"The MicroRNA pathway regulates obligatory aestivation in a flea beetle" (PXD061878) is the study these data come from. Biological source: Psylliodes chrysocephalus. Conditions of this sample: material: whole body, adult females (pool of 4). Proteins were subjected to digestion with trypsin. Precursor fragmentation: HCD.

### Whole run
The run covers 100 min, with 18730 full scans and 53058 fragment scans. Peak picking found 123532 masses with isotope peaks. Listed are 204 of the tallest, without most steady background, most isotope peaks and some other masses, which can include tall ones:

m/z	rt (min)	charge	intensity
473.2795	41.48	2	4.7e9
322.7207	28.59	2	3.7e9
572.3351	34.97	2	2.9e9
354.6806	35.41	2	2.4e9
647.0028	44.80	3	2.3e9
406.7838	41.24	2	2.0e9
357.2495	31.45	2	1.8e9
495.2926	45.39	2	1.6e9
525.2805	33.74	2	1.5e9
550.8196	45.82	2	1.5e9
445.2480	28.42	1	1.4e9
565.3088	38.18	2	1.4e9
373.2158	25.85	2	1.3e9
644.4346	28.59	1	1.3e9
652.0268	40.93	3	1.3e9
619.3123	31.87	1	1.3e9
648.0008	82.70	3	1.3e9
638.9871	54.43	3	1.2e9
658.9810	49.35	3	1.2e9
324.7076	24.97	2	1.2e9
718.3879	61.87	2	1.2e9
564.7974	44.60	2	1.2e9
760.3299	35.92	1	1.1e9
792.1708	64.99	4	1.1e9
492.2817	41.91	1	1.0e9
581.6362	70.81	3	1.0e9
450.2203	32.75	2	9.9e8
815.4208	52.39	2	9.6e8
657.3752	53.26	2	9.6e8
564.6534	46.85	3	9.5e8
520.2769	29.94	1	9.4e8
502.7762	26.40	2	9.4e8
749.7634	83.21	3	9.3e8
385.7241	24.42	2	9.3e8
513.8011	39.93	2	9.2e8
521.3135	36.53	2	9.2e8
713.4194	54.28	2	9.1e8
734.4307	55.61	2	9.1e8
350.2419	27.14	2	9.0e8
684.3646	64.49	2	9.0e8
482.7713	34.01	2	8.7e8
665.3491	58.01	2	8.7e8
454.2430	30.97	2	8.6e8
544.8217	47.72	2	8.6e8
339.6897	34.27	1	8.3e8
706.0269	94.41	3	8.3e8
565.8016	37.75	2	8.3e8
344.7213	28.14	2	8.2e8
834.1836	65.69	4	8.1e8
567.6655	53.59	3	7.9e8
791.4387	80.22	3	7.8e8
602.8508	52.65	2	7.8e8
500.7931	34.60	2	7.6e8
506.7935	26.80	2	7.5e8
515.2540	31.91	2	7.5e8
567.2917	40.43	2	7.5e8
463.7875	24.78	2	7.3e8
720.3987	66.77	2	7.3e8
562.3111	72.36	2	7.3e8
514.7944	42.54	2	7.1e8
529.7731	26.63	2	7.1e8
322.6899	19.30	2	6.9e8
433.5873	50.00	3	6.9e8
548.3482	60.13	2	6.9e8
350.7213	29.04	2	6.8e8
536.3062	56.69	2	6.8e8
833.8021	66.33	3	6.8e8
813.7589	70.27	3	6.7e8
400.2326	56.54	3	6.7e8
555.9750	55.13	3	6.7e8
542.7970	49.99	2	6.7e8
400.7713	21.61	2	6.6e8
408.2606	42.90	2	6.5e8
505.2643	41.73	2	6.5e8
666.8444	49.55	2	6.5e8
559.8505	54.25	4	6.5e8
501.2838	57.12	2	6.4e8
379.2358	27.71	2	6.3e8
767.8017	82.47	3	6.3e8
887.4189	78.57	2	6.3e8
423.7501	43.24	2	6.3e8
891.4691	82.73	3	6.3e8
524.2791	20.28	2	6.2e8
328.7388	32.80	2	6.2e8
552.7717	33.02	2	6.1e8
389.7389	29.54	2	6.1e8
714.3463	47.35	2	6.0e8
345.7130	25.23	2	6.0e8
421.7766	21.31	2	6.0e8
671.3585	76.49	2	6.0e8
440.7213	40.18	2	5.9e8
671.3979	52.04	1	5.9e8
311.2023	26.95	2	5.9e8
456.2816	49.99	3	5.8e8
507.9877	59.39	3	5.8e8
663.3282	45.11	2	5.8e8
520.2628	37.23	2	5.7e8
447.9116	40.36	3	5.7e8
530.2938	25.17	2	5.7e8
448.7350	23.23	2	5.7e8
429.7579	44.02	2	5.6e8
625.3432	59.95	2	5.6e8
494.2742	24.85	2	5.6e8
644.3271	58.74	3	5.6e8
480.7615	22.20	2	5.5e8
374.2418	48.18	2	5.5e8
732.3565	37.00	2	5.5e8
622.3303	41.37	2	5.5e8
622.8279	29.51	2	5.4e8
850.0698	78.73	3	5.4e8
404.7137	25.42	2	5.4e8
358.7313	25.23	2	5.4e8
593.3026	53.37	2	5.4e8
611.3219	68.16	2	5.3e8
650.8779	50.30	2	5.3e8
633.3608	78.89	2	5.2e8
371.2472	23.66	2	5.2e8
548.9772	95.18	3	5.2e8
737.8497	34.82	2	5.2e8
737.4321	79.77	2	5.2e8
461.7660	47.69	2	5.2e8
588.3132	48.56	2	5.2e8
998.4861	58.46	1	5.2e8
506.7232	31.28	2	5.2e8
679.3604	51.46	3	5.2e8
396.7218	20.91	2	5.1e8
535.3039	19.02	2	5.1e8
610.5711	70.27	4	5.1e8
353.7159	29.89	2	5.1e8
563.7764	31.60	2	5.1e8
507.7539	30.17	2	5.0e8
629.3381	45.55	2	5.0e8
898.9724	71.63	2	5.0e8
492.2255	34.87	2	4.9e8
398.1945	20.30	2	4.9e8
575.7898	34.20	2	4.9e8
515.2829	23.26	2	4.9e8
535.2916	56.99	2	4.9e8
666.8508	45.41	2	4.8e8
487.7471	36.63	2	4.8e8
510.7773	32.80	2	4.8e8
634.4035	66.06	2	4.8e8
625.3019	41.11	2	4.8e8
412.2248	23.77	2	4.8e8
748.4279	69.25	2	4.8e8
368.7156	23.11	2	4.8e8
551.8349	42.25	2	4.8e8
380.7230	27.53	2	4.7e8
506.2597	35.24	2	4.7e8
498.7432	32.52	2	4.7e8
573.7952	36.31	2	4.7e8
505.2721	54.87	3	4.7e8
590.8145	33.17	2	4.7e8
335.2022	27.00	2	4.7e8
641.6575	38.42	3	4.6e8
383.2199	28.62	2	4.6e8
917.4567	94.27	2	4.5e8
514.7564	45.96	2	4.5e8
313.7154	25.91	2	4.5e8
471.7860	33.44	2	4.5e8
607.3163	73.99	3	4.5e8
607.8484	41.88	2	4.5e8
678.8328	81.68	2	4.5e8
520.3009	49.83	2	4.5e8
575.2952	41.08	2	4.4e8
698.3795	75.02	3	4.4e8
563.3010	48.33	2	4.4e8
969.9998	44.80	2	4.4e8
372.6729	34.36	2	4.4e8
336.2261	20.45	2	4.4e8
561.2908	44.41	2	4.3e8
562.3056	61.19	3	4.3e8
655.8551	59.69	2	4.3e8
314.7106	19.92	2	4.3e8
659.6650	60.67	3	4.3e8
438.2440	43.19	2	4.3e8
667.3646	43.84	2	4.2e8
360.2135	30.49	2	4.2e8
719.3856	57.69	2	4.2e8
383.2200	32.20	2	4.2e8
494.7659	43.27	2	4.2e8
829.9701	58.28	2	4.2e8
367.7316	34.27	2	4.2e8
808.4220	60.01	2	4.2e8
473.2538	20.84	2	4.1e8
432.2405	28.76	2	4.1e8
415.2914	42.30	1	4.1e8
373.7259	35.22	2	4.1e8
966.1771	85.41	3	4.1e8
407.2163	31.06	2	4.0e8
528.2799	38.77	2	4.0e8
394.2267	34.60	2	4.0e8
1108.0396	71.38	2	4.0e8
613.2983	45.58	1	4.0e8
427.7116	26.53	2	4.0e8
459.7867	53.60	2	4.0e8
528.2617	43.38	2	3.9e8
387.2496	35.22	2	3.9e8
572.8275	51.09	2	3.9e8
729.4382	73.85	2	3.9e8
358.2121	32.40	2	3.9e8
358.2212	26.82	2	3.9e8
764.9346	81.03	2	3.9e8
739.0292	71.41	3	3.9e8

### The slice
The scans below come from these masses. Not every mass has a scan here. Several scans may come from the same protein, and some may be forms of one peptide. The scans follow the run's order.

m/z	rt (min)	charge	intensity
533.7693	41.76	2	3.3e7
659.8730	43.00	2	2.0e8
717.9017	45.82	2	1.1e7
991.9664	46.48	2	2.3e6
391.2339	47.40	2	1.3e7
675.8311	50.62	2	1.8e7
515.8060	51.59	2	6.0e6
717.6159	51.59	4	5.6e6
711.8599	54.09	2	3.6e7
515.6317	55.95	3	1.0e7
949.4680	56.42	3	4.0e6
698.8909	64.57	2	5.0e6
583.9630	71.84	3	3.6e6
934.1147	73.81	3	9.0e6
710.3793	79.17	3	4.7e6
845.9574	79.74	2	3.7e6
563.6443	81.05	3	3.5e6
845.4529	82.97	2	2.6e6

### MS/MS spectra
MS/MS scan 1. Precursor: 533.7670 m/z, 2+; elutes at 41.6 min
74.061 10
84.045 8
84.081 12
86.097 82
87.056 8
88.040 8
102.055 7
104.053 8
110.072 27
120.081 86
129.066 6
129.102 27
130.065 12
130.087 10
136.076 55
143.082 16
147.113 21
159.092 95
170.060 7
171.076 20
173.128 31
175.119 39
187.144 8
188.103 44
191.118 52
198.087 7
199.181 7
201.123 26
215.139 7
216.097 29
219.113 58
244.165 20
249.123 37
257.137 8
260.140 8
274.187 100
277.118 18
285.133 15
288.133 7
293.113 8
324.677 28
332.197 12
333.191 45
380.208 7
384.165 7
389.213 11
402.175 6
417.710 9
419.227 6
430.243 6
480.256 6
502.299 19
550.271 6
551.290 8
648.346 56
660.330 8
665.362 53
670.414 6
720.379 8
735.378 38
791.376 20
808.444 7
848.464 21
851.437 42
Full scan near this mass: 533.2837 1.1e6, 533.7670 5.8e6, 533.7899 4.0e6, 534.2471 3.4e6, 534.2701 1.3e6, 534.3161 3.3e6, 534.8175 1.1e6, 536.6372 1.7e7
Assigned peaks: y1 +R = 175.119, y2 +V = 274.187, y3 +D = 389.213, y4 +I = 502.299, y5 +Y = 665.362, y6 +W = 851.437, b2 +NT = 216.097, b3 +W = 402.175, y6-NH3++ = 417.710, b2-H2O = 198.087, b3-H2O = 384.165, a1 = 87.056, a2 = 188.103, internal-TW-CO = 260.140, internal-TW = 288.133, imm(T) = 74.061, imm(L/I) = 86.097, imm(D) = 88.040, imm(Y) = 136.076, imm(W) = 159.092
Match: NTWYIDVR 90%
Protein: Transcriptional coactivator p15 (PC4) C-terminal domain-containing protein (PSYICH_LOCUS10199, A0A9P0D0T5)

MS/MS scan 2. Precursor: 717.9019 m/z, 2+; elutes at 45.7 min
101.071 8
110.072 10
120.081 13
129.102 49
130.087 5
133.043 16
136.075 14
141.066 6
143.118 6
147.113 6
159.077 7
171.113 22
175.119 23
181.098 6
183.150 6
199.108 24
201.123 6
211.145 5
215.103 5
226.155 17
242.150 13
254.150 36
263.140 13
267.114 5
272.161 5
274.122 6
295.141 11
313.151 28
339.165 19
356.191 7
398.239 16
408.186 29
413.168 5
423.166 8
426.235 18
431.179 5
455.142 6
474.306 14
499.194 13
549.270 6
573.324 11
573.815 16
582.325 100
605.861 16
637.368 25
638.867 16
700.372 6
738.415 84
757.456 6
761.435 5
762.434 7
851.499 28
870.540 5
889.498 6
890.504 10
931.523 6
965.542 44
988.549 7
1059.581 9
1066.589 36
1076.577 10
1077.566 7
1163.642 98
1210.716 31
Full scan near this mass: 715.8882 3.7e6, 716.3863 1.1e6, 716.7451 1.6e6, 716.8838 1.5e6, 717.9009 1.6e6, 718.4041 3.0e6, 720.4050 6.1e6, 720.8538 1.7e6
Assigned peaks: y1 +R = 175.119, y4 +TVV = 474.306, y5 +Y = 637.368, y6 +T = 738.415, y7 +I = 851.499, y8 +N = 965.542, y9 +T = 1066.589, y10 +P = 1163.642, y10++ = 582.325, y11++ +L = 638.867, b2 +GT = 159.077, b3 +L = 272.161, y10-H2O++ = 573.324, y10-NH3++ = 573.815, b2-H2O = 141.066, b3-H2O = 254.150, internal-PT-CO = 171.113, internal-PT-H2O = 181.098, internal-LP-CO = 183.150, internal-PT = 199.108, internal-TV = 201.123, internal-LP = 211.145, internal-PTN-H2O = 295.141, internal-PTN = 313.151, internal-LPTN = 426.235, imm(Y) = 136.075
Match: GTLPTNITYTVVR 99%
Protein: Uncharacterized protein (PSYICH_LOCUS10729, A0A9P0D4Q3)

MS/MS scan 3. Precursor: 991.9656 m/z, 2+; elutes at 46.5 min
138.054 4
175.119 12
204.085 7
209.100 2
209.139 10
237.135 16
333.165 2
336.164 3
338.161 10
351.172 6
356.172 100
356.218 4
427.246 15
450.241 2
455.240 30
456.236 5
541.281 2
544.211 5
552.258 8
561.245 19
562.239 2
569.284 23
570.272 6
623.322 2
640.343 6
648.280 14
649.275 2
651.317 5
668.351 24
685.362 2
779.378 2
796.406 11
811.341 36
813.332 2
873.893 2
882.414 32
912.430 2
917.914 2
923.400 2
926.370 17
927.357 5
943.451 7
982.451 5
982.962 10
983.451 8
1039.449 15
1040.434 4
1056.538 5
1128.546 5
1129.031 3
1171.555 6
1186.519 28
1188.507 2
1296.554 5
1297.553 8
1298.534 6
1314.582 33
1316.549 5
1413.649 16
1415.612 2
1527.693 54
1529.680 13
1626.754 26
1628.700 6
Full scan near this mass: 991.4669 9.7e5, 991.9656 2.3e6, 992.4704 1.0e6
Assigned peaks: -
Match: unknown

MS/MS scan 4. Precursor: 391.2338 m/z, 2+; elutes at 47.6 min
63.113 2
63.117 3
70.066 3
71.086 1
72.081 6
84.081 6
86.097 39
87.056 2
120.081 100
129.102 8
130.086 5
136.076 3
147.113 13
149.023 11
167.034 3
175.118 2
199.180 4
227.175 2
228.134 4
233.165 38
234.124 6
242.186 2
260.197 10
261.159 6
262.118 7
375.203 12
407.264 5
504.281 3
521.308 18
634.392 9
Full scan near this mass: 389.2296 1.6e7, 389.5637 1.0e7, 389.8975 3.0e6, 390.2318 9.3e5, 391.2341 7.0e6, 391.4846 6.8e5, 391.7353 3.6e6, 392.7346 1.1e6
Assigned peaks: y1 +K = 147.113, y6 = 634.392, b2 +FL = 261.159, b4 +LF = 521.308, y1-H2O = 129.102, y1-NH3 = 130.086, y5-NH3 = 504.281, a2 = 233.165, internal-LL-CO = 199.180, internal-LL = 227.175, internal-FGG = 262.118, internal-LFGG = 375.203, imm(K-NH3) = 84.081, imm(L/I) = 86.097, imm(F) = 120.081
Match: FLLFGGK 90%
Protein: P21-activated protein kinase-interacting protein 1-like (PSYICH_LOCUS1110, A0A9P0CH15)

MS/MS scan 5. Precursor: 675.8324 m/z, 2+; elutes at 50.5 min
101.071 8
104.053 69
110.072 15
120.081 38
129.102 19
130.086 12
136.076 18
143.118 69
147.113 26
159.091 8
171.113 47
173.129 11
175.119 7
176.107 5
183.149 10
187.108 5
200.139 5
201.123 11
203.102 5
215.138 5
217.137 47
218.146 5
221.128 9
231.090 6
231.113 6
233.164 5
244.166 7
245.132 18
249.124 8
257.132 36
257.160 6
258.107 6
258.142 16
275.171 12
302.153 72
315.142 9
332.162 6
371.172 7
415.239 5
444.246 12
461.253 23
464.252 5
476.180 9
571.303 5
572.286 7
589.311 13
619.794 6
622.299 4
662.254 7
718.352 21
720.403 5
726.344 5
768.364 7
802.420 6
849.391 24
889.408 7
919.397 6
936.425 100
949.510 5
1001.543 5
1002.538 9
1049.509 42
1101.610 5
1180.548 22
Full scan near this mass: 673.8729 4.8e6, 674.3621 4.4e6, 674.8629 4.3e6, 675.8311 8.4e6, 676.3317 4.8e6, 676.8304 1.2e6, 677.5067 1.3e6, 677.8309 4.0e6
Assigned peaks: y1 +K = 147.113, y2 +Q = 275.171, y3 +W = 461.253, y4 +Q = 589.311, y5 +E = 718.352, y6 +M = 849.391, y7 +S = 936.425, y8 +L = 1049.509, y9 +M = 1180.548, b2 +GI = 171.113, b3 +M = 302.153, b4 +L = 415.239, y1-H2O = 129.102, y1-NH3 = 130.086, y2-H2O = 257.160, y2-NH3 = 258.142, y4-H2O = 571.303, y4-NH3 = 572.286, y7-NH3 = 919.397, a2 = 143.118, internal-LS-CO = 173.129, internal-LS = 201.123, internal-IM-CO = 217.137, internal-IM = 245.132, internal-EQ = 258.107, internal-QW = 315.142, internal-MLS = 332.162, internal-SMEQ = 476.180, imm(Q) = 101.071, imm(M) = 104.053, imm(W) = 159.091
Match: GIMLSMEQWQK 99%
Protein: Transcriptional coactivator p15 (PC4) C-terminal domain-containing protein (PSYICH_LOCUS10199, A0A9P0D0T5)

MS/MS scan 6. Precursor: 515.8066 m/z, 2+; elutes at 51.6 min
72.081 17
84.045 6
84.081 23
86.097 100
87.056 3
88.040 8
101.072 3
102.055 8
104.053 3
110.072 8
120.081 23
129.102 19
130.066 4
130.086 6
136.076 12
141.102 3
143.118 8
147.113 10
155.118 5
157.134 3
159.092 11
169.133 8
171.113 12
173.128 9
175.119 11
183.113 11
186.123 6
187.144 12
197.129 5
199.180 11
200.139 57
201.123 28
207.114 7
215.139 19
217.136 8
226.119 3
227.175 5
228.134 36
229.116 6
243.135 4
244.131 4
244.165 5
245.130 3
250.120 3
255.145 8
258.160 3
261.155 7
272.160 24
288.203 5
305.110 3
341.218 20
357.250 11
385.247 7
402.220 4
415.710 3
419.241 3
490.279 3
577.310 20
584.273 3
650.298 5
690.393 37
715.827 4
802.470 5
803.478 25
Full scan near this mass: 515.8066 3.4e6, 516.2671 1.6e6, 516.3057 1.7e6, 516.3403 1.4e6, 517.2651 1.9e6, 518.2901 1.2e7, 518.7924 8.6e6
Assigned peaks: y1 +R = 175.119, y3 +FP = 419.241, y4 +A = 490.279, y5 +S = 577.310, y6 +L = 690.393, y7 +I = 803.478, b2 +NL = 228.134, b3 +I = 341.218, y2-NH3 = 255.145, a1 = 87.056, a2 = 200.139, internal-LS-CO = 173.128, internal-LS-H2O = 183.113, internal-LI-CO = 199.180, internal-LS = 201.123, internal-LI = 227.175, internal-FP = 245.130, internal-LSA = 272.160, internal-ILSA = 385.247, imm(L/I) = 86.097, imm(F) = 120.081
Match: NLILSAFPR 99%
Protein: CCR4-NOT transcription complex subunit 1 (PSYICH_LOCUS7976, A0A9P0CVF0)

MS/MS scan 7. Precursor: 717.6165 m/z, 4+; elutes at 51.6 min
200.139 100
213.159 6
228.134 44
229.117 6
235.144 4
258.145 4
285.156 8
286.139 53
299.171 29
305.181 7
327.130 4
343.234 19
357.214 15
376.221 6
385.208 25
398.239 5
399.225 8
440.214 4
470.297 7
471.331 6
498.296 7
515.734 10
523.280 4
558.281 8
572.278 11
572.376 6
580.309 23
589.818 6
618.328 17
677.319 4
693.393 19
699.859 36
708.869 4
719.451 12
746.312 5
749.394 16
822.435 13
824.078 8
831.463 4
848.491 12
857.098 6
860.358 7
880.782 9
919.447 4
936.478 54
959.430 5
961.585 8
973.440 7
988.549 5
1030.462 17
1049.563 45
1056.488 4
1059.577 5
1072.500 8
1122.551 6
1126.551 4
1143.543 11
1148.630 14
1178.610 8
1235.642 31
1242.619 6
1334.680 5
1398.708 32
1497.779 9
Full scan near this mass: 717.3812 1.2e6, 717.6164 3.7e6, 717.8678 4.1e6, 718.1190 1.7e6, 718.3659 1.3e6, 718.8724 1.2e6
Assigned peaks: y3 +PVK = 343.234, y4 +K = 471.331, y5 +T = 572.376, y6 +F = 719.451, y7 +E = 848.491, y8 +L = 961.585, y10 +GC(+57.02) = 1178.610, y10++ = 589.818, y11 +G = 1235.642, y11++ = 618.328, y12 +Y = 1398.708, y12++ = 699.859, y13 +V = 1497.779, y13++ = 749.394, y21+++ = 824.078, y22+++ +V = 857.098, y23+++ +A = 880.782, b2 +NI = 228.134, b3 +A = 299.171, b4 +V = 398.239, b10 = 1143.543, b10++ = 572.278, y7-NH3 = 831.463, b12-NH3++ = 677.319, a2 = 200.139, internal-IV = 213.159, internal-LD = 229.117, internal-AVN = 285.156, internal-LDK = 357.214, internal-IVY = 376.221
Match: NIAVNLDKDC(+57.02)NIVYGGC(+57.02)LEFTKPVK 99%
Protein: MD-2-related lipid-recognition domain-containing protein (PSYICH_LOCUS5310, A0A9P0CL07)

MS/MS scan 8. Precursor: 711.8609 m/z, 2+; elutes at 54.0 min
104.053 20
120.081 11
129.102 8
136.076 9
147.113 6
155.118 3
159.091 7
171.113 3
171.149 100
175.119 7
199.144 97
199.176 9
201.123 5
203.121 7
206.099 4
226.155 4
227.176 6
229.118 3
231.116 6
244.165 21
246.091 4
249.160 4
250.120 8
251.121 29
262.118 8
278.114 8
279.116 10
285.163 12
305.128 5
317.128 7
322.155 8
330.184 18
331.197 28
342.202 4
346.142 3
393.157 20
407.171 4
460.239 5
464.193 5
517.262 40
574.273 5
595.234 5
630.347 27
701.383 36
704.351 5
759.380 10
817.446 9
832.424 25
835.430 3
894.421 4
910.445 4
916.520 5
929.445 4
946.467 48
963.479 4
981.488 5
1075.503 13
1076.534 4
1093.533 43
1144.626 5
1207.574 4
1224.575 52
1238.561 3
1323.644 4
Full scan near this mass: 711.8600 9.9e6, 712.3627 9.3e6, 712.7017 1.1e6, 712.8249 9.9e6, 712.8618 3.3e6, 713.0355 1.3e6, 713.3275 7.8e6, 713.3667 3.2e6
Assigned peaks: y1 +R = 175.119, y7 = 835.430, y8 +Q = 963.479, b3 +VDM = 346.142, y8-NH3 = 946.467, imm(M) = 104.053, imm(Y) = 136.076
Match: VDMLQEISYAPR picked at isotope +1 25%
Protein: CCR4-NOT transcription complex subunit 1 (PSYICH_LOCUS7976, A0A9P0CVF0), if the peptide is right

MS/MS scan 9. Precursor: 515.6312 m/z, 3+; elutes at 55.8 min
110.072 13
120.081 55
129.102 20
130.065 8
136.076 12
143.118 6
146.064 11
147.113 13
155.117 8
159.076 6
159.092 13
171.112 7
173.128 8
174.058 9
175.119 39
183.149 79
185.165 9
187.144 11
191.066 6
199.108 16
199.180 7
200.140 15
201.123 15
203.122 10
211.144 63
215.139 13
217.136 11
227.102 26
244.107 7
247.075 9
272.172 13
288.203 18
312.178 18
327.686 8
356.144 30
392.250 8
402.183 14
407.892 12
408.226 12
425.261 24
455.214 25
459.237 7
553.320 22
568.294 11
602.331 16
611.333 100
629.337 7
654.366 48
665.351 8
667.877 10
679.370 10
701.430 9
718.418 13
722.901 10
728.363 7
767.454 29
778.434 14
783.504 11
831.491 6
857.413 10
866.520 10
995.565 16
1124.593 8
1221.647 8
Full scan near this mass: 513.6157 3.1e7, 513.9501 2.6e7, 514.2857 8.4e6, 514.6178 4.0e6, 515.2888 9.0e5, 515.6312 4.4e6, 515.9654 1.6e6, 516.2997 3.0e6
Assigned peaks: y1 +R = 175.119, y2 +H = 312.178, y3 +L = 425.261, y4 +Q = 553.320, y5 +T = 654.366, y5++ = 327.686, y6 +L = 767.454, y7 +V = 866.520, y8 +E = 995.565, y9 +E = 1124.593, y10 +P = 1221.647, y10++ = 611.333, y10+++ = 407.892, y11++ +I = 667.877, b2 +LP = 211.144, b6 = 679.370, b7 +V = 778.434, y10-H2O++ = 602.331, a2 = 183.149, internal-LT-CO = 187.144, internal-PE-CO = 199.108, internal-LT = 215.139, internal-PE = 227.102, internal-PEE = 356.144, internal-PEEV = 455.214, internal-PEEVL = 568.294, internal-PIPEEV = 665.351, imm(H) = 110.072, y10+++ M+1 = 408.226
Match: LPIPEEVLTQLHR 99%
Protein: Uncharacterized protein (PSYICH_LOCUS5743, A0A9P0GD31)

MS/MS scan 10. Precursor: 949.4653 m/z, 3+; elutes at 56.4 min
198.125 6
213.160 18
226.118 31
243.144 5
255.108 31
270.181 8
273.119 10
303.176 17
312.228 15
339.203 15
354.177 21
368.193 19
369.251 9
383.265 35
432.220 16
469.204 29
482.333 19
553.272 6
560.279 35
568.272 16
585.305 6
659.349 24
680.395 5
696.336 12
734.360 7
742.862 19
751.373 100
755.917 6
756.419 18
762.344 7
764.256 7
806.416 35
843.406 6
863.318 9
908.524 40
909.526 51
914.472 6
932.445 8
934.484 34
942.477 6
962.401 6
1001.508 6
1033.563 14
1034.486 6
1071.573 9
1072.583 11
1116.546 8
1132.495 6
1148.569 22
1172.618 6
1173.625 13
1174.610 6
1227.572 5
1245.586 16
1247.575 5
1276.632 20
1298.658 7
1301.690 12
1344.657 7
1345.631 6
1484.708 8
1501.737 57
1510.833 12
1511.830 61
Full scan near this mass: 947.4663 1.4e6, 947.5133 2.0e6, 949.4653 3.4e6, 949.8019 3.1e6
Assigned peaks: y2 +QR = 303.176, y3 +E = 432.220, y4 +Q = 560.279, y5 +V = 659.349, y6 +F = 806.416, y7 +Q = 934.484, y9 +DV = 1148.569, y10 +Q = 1276.632, y12 +PQ = 1501.737, y12++ = 751.373, b2 +VI = 213.160, b3 +V = 312.228, b4 +A = 383.265, b5 +V = 482.333, b9 = 914.472, b10 +S = 1001.508, b11 +D = 1116.546, b12 +E = 1245.586, b13 +V = 1344.657, y12-NH3 = 1484.708, y12-NH3++ = 742.862, b7-H2O = 680.395, b12-H2O = 1227.572, internal-PQ-CO = 198.125, internal-PQ = 226.118, internal-VAV = 270.181, internal-PQQ = 354.177, internal-PQQD = 469.204, internal-PQQDV = 568.272, internal-PQQDVQ = 696.336
Match: VIVAVSETDSDEVPQQDVQFVQEQR picked at isotope +1 99%
Protein: Uncharacterized protein (PSYICH_LOCUS5743, A0A9P0GD31)

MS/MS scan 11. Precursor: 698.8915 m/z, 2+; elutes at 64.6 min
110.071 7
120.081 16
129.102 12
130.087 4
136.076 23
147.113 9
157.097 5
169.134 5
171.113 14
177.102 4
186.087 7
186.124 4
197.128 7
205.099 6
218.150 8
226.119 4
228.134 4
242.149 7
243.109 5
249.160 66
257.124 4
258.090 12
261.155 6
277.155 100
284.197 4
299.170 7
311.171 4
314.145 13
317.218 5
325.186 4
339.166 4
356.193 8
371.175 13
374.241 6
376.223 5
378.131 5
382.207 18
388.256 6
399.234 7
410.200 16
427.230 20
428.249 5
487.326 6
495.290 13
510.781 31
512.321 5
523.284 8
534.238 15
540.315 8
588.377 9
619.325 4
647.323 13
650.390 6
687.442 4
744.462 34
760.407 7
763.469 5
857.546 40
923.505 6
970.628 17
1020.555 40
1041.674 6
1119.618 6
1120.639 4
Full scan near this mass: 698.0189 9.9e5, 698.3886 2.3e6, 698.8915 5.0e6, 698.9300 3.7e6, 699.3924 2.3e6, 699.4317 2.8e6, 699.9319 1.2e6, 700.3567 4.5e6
Assigned peaks: y1 +K = 147.113, y2 +N = 261.155, y3 +L = 374.241, y4 +I = 487.326, y5 +Y = 650.390, y6 +I = 763.469, y7 +C(+57.02) = 923.505, y8 +P = 1020.555, y8++ = 510.781, y9 +V = 1119.618, b2 +IY = 277.155, b3 +V = 376.223, y1-H2O = 129.102, y1-NH3 = 130.087, a2 = 249.160, internal-VP-CO = 169.134, internal-VP = 197.128, internal-LN = 228.134, internal-PC(+57.02) = 258.090, internal-PC(+57.02)I = 371.175, internal-PC(+57.02)IY = 534.238, internal-PC(+57.02)IYI = 647.323, internal-PC(+57.02)IYIL = 760.407, imm(Y) = 136.076
Match: IYVPC(+57.02)IYILNK picked at isotope +1 99%
Protein: GTP-binding protein 128up (PSYICH_LOCUS12530, A0A9P0D5F5)

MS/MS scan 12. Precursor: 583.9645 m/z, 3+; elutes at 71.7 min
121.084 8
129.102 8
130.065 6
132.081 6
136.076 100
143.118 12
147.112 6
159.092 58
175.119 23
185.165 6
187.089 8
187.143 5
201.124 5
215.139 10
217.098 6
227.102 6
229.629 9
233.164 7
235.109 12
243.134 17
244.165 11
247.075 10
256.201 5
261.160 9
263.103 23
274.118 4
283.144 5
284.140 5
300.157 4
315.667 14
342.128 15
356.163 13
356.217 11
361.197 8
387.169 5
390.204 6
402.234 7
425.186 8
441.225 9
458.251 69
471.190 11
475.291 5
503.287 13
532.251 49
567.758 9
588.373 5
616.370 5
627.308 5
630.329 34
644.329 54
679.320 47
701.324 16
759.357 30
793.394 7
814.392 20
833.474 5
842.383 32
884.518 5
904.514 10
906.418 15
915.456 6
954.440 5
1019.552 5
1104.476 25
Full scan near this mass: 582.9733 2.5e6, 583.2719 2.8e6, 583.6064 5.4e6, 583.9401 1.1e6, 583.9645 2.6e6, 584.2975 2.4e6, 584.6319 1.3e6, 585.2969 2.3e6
Assigned peaks: y1 +K = 147.112, y2 +P = 244.165, y4 +SA = 402.234, y6 +PM = 630.329, y6++ = 315.667, y7 +Y = 793.394, y10++ +PED = 567.758, b2 +LE = 243.134, b3 +L = 356.217, b4 +F = 503.287, b5 +L = 616.370, y1-H2O = 129.102, a2 = 215.139, a4 = 475.291, a5 = 588.373, internal-PED = 342.128, internal-PMSA = 387.169, internal-ELF = 390.204, imm(Y) = 136.076
Match: LELFLPEDYPMSAPK 99%
Protein: UBC core domain-containing protein (PSYICH_LOCUS4438, A0A9P0G863)

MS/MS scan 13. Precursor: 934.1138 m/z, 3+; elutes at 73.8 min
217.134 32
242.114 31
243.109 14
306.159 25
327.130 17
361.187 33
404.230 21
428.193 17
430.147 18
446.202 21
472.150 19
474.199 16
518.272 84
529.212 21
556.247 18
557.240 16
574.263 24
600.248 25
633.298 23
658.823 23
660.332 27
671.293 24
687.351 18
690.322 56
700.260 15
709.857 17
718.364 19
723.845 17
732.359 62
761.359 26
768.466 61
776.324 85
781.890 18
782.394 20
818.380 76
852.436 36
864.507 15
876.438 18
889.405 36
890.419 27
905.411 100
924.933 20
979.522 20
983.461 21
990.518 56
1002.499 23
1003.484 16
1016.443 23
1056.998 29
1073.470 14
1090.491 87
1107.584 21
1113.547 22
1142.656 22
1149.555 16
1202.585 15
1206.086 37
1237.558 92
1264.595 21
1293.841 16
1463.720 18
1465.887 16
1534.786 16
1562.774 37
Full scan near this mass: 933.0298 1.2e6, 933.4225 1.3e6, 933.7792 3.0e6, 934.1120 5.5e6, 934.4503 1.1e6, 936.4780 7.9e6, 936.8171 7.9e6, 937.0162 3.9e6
Assigned peaks: -
Match: unassigned

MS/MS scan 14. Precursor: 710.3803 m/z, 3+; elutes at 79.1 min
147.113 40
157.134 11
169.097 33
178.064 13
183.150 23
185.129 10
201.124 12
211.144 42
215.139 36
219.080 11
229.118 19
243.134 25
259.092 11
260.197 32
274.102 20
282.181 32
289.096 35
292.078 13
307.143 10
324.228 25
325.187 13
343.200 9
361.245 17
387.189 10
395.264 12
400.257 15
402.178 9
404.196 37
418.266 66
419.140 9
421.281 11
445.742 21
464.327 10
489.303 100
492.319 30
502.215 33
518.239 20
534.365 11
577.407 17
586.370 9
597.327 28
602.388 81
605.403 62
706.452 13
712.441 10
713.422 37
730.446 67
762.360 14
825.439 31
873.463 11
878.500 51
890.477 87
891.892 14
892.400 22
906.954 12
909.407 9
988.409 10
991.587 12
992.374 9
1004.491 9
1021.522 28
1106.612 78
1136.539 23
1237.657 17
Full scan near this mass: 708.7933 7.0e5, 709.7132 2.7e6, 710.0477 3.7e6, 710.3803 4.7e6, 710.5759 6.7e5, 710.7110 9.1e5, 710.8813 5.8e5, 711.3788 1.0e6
Assigned peaks: y1 +K = 147.113, y2 +I = 260.197, y3 +T = 361.245, y4 +G = 418.266, y5 +A = 489.303, y6 +L = 602.388, y7 +Q = 730.446, y8 +C(+57.02) = 890.477, y8++ = 445.742, y9 +M = 1021.522, y10 +D = 1136.539, b2 +AP = 169.097, b3 +L = 282.181, b5 +PL = 492.319, b6 +I = 605.403, b7 +T = 706.452, b9 +GD = 878.500, b10 +L = 991.587, b11 +D = 1106.612, b12 +M = 1237.657, y4-H2O = 400.257, y4-NH3++ = 201.124, y7-H2O = 712.441, y7-NH3 = 713.422, y9-NH3 = 1004.491, a5 = 464.327, a6 = 577.407, internal-LA-CO = 157.134, internal-PL-CO = 183.150, internal-LA = 185.129, internal-PL = 211.144, internal-IT = 215.139, internal-DL = 229.118, internal-TGD = 274.102, internal-C(+57.02)Q = 289.096, internal-MC(+57.02) = 292.078, internal-LPL = 324.228, internal-LAGT = 343.200, internal-ITGD = 387.189, internal-C(+57.02)QL = 402.178, internal-PLPL = 421.281, internal-PLPLI = 534.365, internal-PLITGD = 597.327
Match: APLPLITGDLDMC(+57.02)QLAGTIK picked at isotope +2 99%
Protein: MD-2-related lipid-recognition domain-containing protein (PSYICH_LOCUS5310, A0A9P0CL07)

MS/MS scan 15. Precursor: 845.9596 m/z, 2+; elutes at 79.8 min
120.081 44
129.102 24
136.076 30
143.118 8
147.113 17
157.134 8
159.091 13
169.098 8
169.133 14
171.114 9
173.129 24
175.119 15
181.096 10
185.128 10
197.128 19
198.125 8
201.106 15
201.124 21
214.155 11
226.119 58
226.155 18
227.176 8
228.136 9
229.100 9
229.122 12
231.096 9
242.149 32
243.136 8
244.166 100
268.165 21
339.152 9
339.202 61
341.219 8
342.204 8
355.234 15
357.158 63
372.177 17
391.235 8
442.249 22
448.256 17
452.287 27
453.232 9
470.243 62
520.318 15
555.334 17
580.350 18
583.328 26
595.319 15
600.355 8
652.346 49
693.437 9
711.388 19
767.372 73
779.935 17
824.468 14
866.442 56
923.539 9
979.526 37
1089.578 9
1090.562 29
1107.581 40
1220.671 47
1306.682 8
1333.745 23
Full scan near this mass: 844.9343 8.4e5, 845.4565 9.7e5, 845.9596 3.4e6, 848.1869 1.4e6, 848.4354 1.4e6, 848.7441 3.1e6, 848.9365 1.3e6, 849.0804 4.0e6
Assigned peaks: y1 +K = 147.113, y2 +P = 244.166, y3 +F = 391.235, y4 +G = 448.256, y5 +F = 595.319, y6 +G = 652.346, y7 +N(+0.98) = 767.372, y8 +V = 866.442, y9 +I = 979.526, y10 +Q = 1107.581, y11 +L = 1220.671, y12 +L = 1333.745, y14++ +PQ = 779.935, b2 +MP = 229.100, b3 +Q = 357.158, b4 +L = 470.243, b5 +L = 583.328, b6 +Q = 711.388, b7 +I = 824.468, b8 +V = 923.539, y1-H2O = 129.102, y2-H2O = 226.155, y10-NH3 = 1090.562, b3-H2O = 339.152, a2 = 201.106, a4 = 442.249, a5 = 555.334, internal-PQ-CO = 198.125, internal-QL-CO = 214.155, internal-PQ = 226.119, internal-LL = 227.176, internal-QL = 242.149, internal-PQL = 339.202, internal-QIV = 341.219, internal-QLL = 355.234, internal-PQLL = 452.287, internal-PQLLQ = 580.350, imm(F) = 120.081
Match: MPQLLQIVN(+0.98)GFGFPK picked at isotope +1 90%
Protein: MD-2-related lipid-recognition domain-containing protein (PSYICH_LOCUS5310, A0A9P0CL07)

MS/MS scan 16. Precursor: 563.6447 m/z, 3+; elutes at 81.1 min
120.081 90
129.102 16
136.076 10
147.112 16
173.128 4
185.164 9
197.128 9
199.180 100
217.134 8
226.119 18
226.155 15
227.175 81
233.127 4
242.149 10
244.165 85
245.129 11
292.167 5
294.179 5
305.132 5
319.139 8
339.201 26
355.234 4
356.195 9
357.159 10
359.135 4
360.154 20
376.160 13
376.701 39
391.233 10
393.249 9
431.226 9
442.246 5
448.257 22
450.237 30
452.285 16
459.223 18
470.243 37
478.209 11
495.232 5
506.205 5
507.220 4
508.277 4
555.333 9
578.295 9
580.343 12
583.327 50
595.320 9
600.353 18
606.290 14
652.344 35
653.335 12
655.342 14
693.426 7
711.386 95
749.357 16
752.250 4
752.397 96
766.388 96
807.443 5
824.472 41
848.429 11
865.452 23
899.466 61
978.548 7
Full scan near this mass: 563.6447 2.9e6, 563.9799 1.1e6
Assigned peaks: y1 +K = 147.112, y2 +P = 244.165, y3 +F = 391.233, y4 +G = 448.257, y5 +F = 595.320, y6 +G = 652.344, y7 +N = 766.388, y8 +V = 865.452, y9 +I = 978.548, b3 +MPQ = 357.159, b4 +L = 470.243, b5 +L = 583.327, b6 +Q = 711.386, b7 +I = 824.472, y1-H2O = 129.102, y2-H2O = 226.155, y4-NH3 = 431.226, y5-NH3 = 578.295, y7-NH3 = 749.357, y8-NH3 = 848.429, b7-NH3 = 807.443, a4 = 442.246, a5 = 555.333, internal-LL-CO = 199.180, internal-FP-CO = 217.134, internal-PQ = 226.119, internal-LL = 227.175, internal-QL = 242.149, internal-FP = 245.129, internal-NGF = 319.139, internal-PQL = 339.201, internal-QLL = 355.234, internal-NGFG = 376.160, internal-PQLL = 452.285, internal-PQLLQ = 580.343, internal-PQLLQI = 693.426, imm(F) = 120.081
Match: MPQLLQIVNGFGFPK 99%
Protein: MD-2-related lipid-recognition domain-containing protein (PSYICH_LOCUS5310, A0A9P0CL07)

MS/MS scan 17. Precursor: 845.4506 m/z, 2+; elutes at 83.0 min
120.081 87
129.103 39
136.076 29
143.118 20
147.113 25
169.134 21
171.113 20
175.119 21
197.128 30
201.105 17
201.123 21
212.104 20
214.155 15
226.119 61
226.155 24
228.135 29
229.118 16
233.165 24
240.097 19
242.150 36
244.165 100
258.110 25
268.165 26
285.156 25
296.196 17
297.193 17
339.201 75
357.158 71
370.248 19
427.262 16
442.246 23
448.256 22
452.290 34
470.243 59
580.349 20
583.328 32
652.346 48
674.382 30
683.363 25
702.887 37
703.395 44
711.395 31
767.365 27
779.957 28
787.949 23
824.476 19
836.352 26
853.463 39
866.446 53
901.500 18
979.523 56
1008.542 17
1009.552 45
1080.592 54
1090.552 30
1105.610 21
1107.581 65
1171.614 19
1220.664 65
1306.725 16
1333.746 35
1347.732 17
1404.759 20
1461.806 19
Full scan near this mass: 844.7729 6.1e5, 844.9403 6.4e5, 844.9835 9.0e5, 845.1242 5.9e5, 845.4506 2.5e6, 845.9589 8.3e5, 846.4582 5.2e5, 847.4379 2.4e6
Against scan 16, the neutral mass is about 0.97 Da heavier. The peaks in common include scan 16's b4, b5, b6, b7, y1, y2, y4 and y6. Moved by the same mass: scan 16's y7 to 767.365, y8 to 866.446, y9 to 979.523.
Assigned peaks: y1 +K = 147.113, y2 +P = 244.165, y4 +GF = 448.256, y6 +GF = 652.346, y7 +N(+0.98) = 767.365, y8 +V = 866.446, y9 +I = 979.523, y10 +Q = 1107.581, y11 +L = 1220.664, y12 +L = 1333.746, y13 +Q = 1461.806, b3 +MPQ = 357.158, b4 +L = 470.243, b5 +L = 583.328, b6 +Q = 711.395, b7 +I = 824.476, y1-H2O = 129.103, y2-H2O = 226.155, y10-NH3 = 1090.552, a2 = 201.105, a4 = 442.246, internal-QL-CO = 214.155, internal-PQ = 226.119, internal-QL = 242.150, internal-PQL = 339.201, internal-PQLL = 452.290, internal-PQLLQ = 580.349, imm(F) = 120.081
Match: MPQLLQIVN(+0.98)GFGFPK 99%
Protein: MD-2-related lipid-recognition domain-containing protein (PSYICH_LOCUS5310, A0A9P0CL07)

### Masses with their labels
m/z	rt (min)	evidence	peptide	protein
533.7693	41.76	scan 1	NTWYIDVR	Transcriptional coactivator p15 (PC4) C-terminal domain-containing protein (A0A9P0D0T5)
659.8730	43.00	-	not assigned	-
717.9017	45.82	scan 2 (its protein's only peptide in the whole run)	GTLPTNITYTVVR	Uncharacterized protein (A0A9P0D4Q3) (rests on one peptide)
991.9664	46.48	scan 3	not assigned	-
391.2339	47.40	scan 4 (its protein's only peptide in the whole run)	FLLFGGK	P21-activated protein kinase-interacting protein 1-like (A0A9P0CH15) (rests on one peptide)
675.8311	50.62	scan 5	GIMLSMEQWQK	Transcriptional coactivator p15 (PC4) C-terminal domain-containing protein (A0A9P0D0T5)
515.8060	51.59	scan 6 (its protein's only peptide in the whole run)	NLILSAFPR	CCR4-NOT transcription complex subunit 1 (A0A9P0CVF0) (rests on one peptide)
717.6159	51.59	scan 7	NIAVNLDKDC(+57.02)NIVYGGC(+57.02)LEFTKPVK	MD-2-related lipid-recognition domain-containing protein (A0A9P0CL07)
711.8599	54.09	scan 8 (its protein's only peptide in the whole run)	VDMLQEISYAPR picked at isotope +1 (only a guess)	CCR4-NOT transcription complex subunit 1 (A0A9P0CVF0), if the peptide is right (rests on one peptide)
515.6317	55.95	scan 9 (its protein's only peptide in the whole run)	LPIPEEVLTQLHR	Uncharacterized protein (A0A9P0GD31) (rests on one peptide)
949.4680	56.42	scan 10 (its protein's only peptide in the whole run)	VIVAVSETDSDEVPQQDVQFVQEQR picked at isotope +1	Uncharacterized protein (A0A9P0GD31) (rests on one peptide)
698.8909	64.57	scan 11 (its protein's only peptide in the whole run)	IYVPC(+57.02)IYILNK picked at isotope +1	GTP-binding protein 128up (A0A9P0D5F5) (rests on one peptide)
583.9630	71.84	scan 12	LELFLPEDYPMSAPK	UBC core domain-containing protein (A0A9P0G863)
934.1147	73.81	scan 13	not assigned	-
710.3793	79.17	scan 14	APLPLITGDLDMC(+57.02)QLAGTIK picked at isotope +2	MD-2-related lipid-recognition domain-containing protein (A0A9P0CL07)
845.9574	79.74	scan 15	MPQLLQIVN(+0.98)GFGFPK picked at isotope +1	MD-2-related lipid-recognition domain-containing protein (A0A9P0CL07)
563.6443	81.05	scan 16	MPQLLQIVNGFGFPK	MD-2-related lipid-recognition domain-containing protein (A0A9P0CL07)
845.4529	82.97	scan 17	MPQLLQIVN(+0.98)GFGFPK	MD-2-related lipid-recognition domain-containing protein (A0A9P0CL07)

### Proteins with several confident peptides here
- Scans 1 and 5: 2 peptides of Transcriptional coactivator p15 (PC4) C-terminal domain-containing protein (PSYICH_LOCUS10199, A0A9P0D0T5). These scans cover residues 71-78 and 93-103 of its 119 residues.
- Scans 7, 14, 15, 16 and 17: 3 peptides of MD-2-related lipid-recognition domain-containing protein (PSYICH_LOCUS5310, A0A9P0CL07). These scans cover residues 45-69 and 80-114 of its 171 residues.
- Scans 9 and 10: 2 peptides of Uncharacterized protein (PSYICH_LOCUS5743, A0A9P0GD31). These scans cover residues 422-434 and 441-465 of its 518 residues.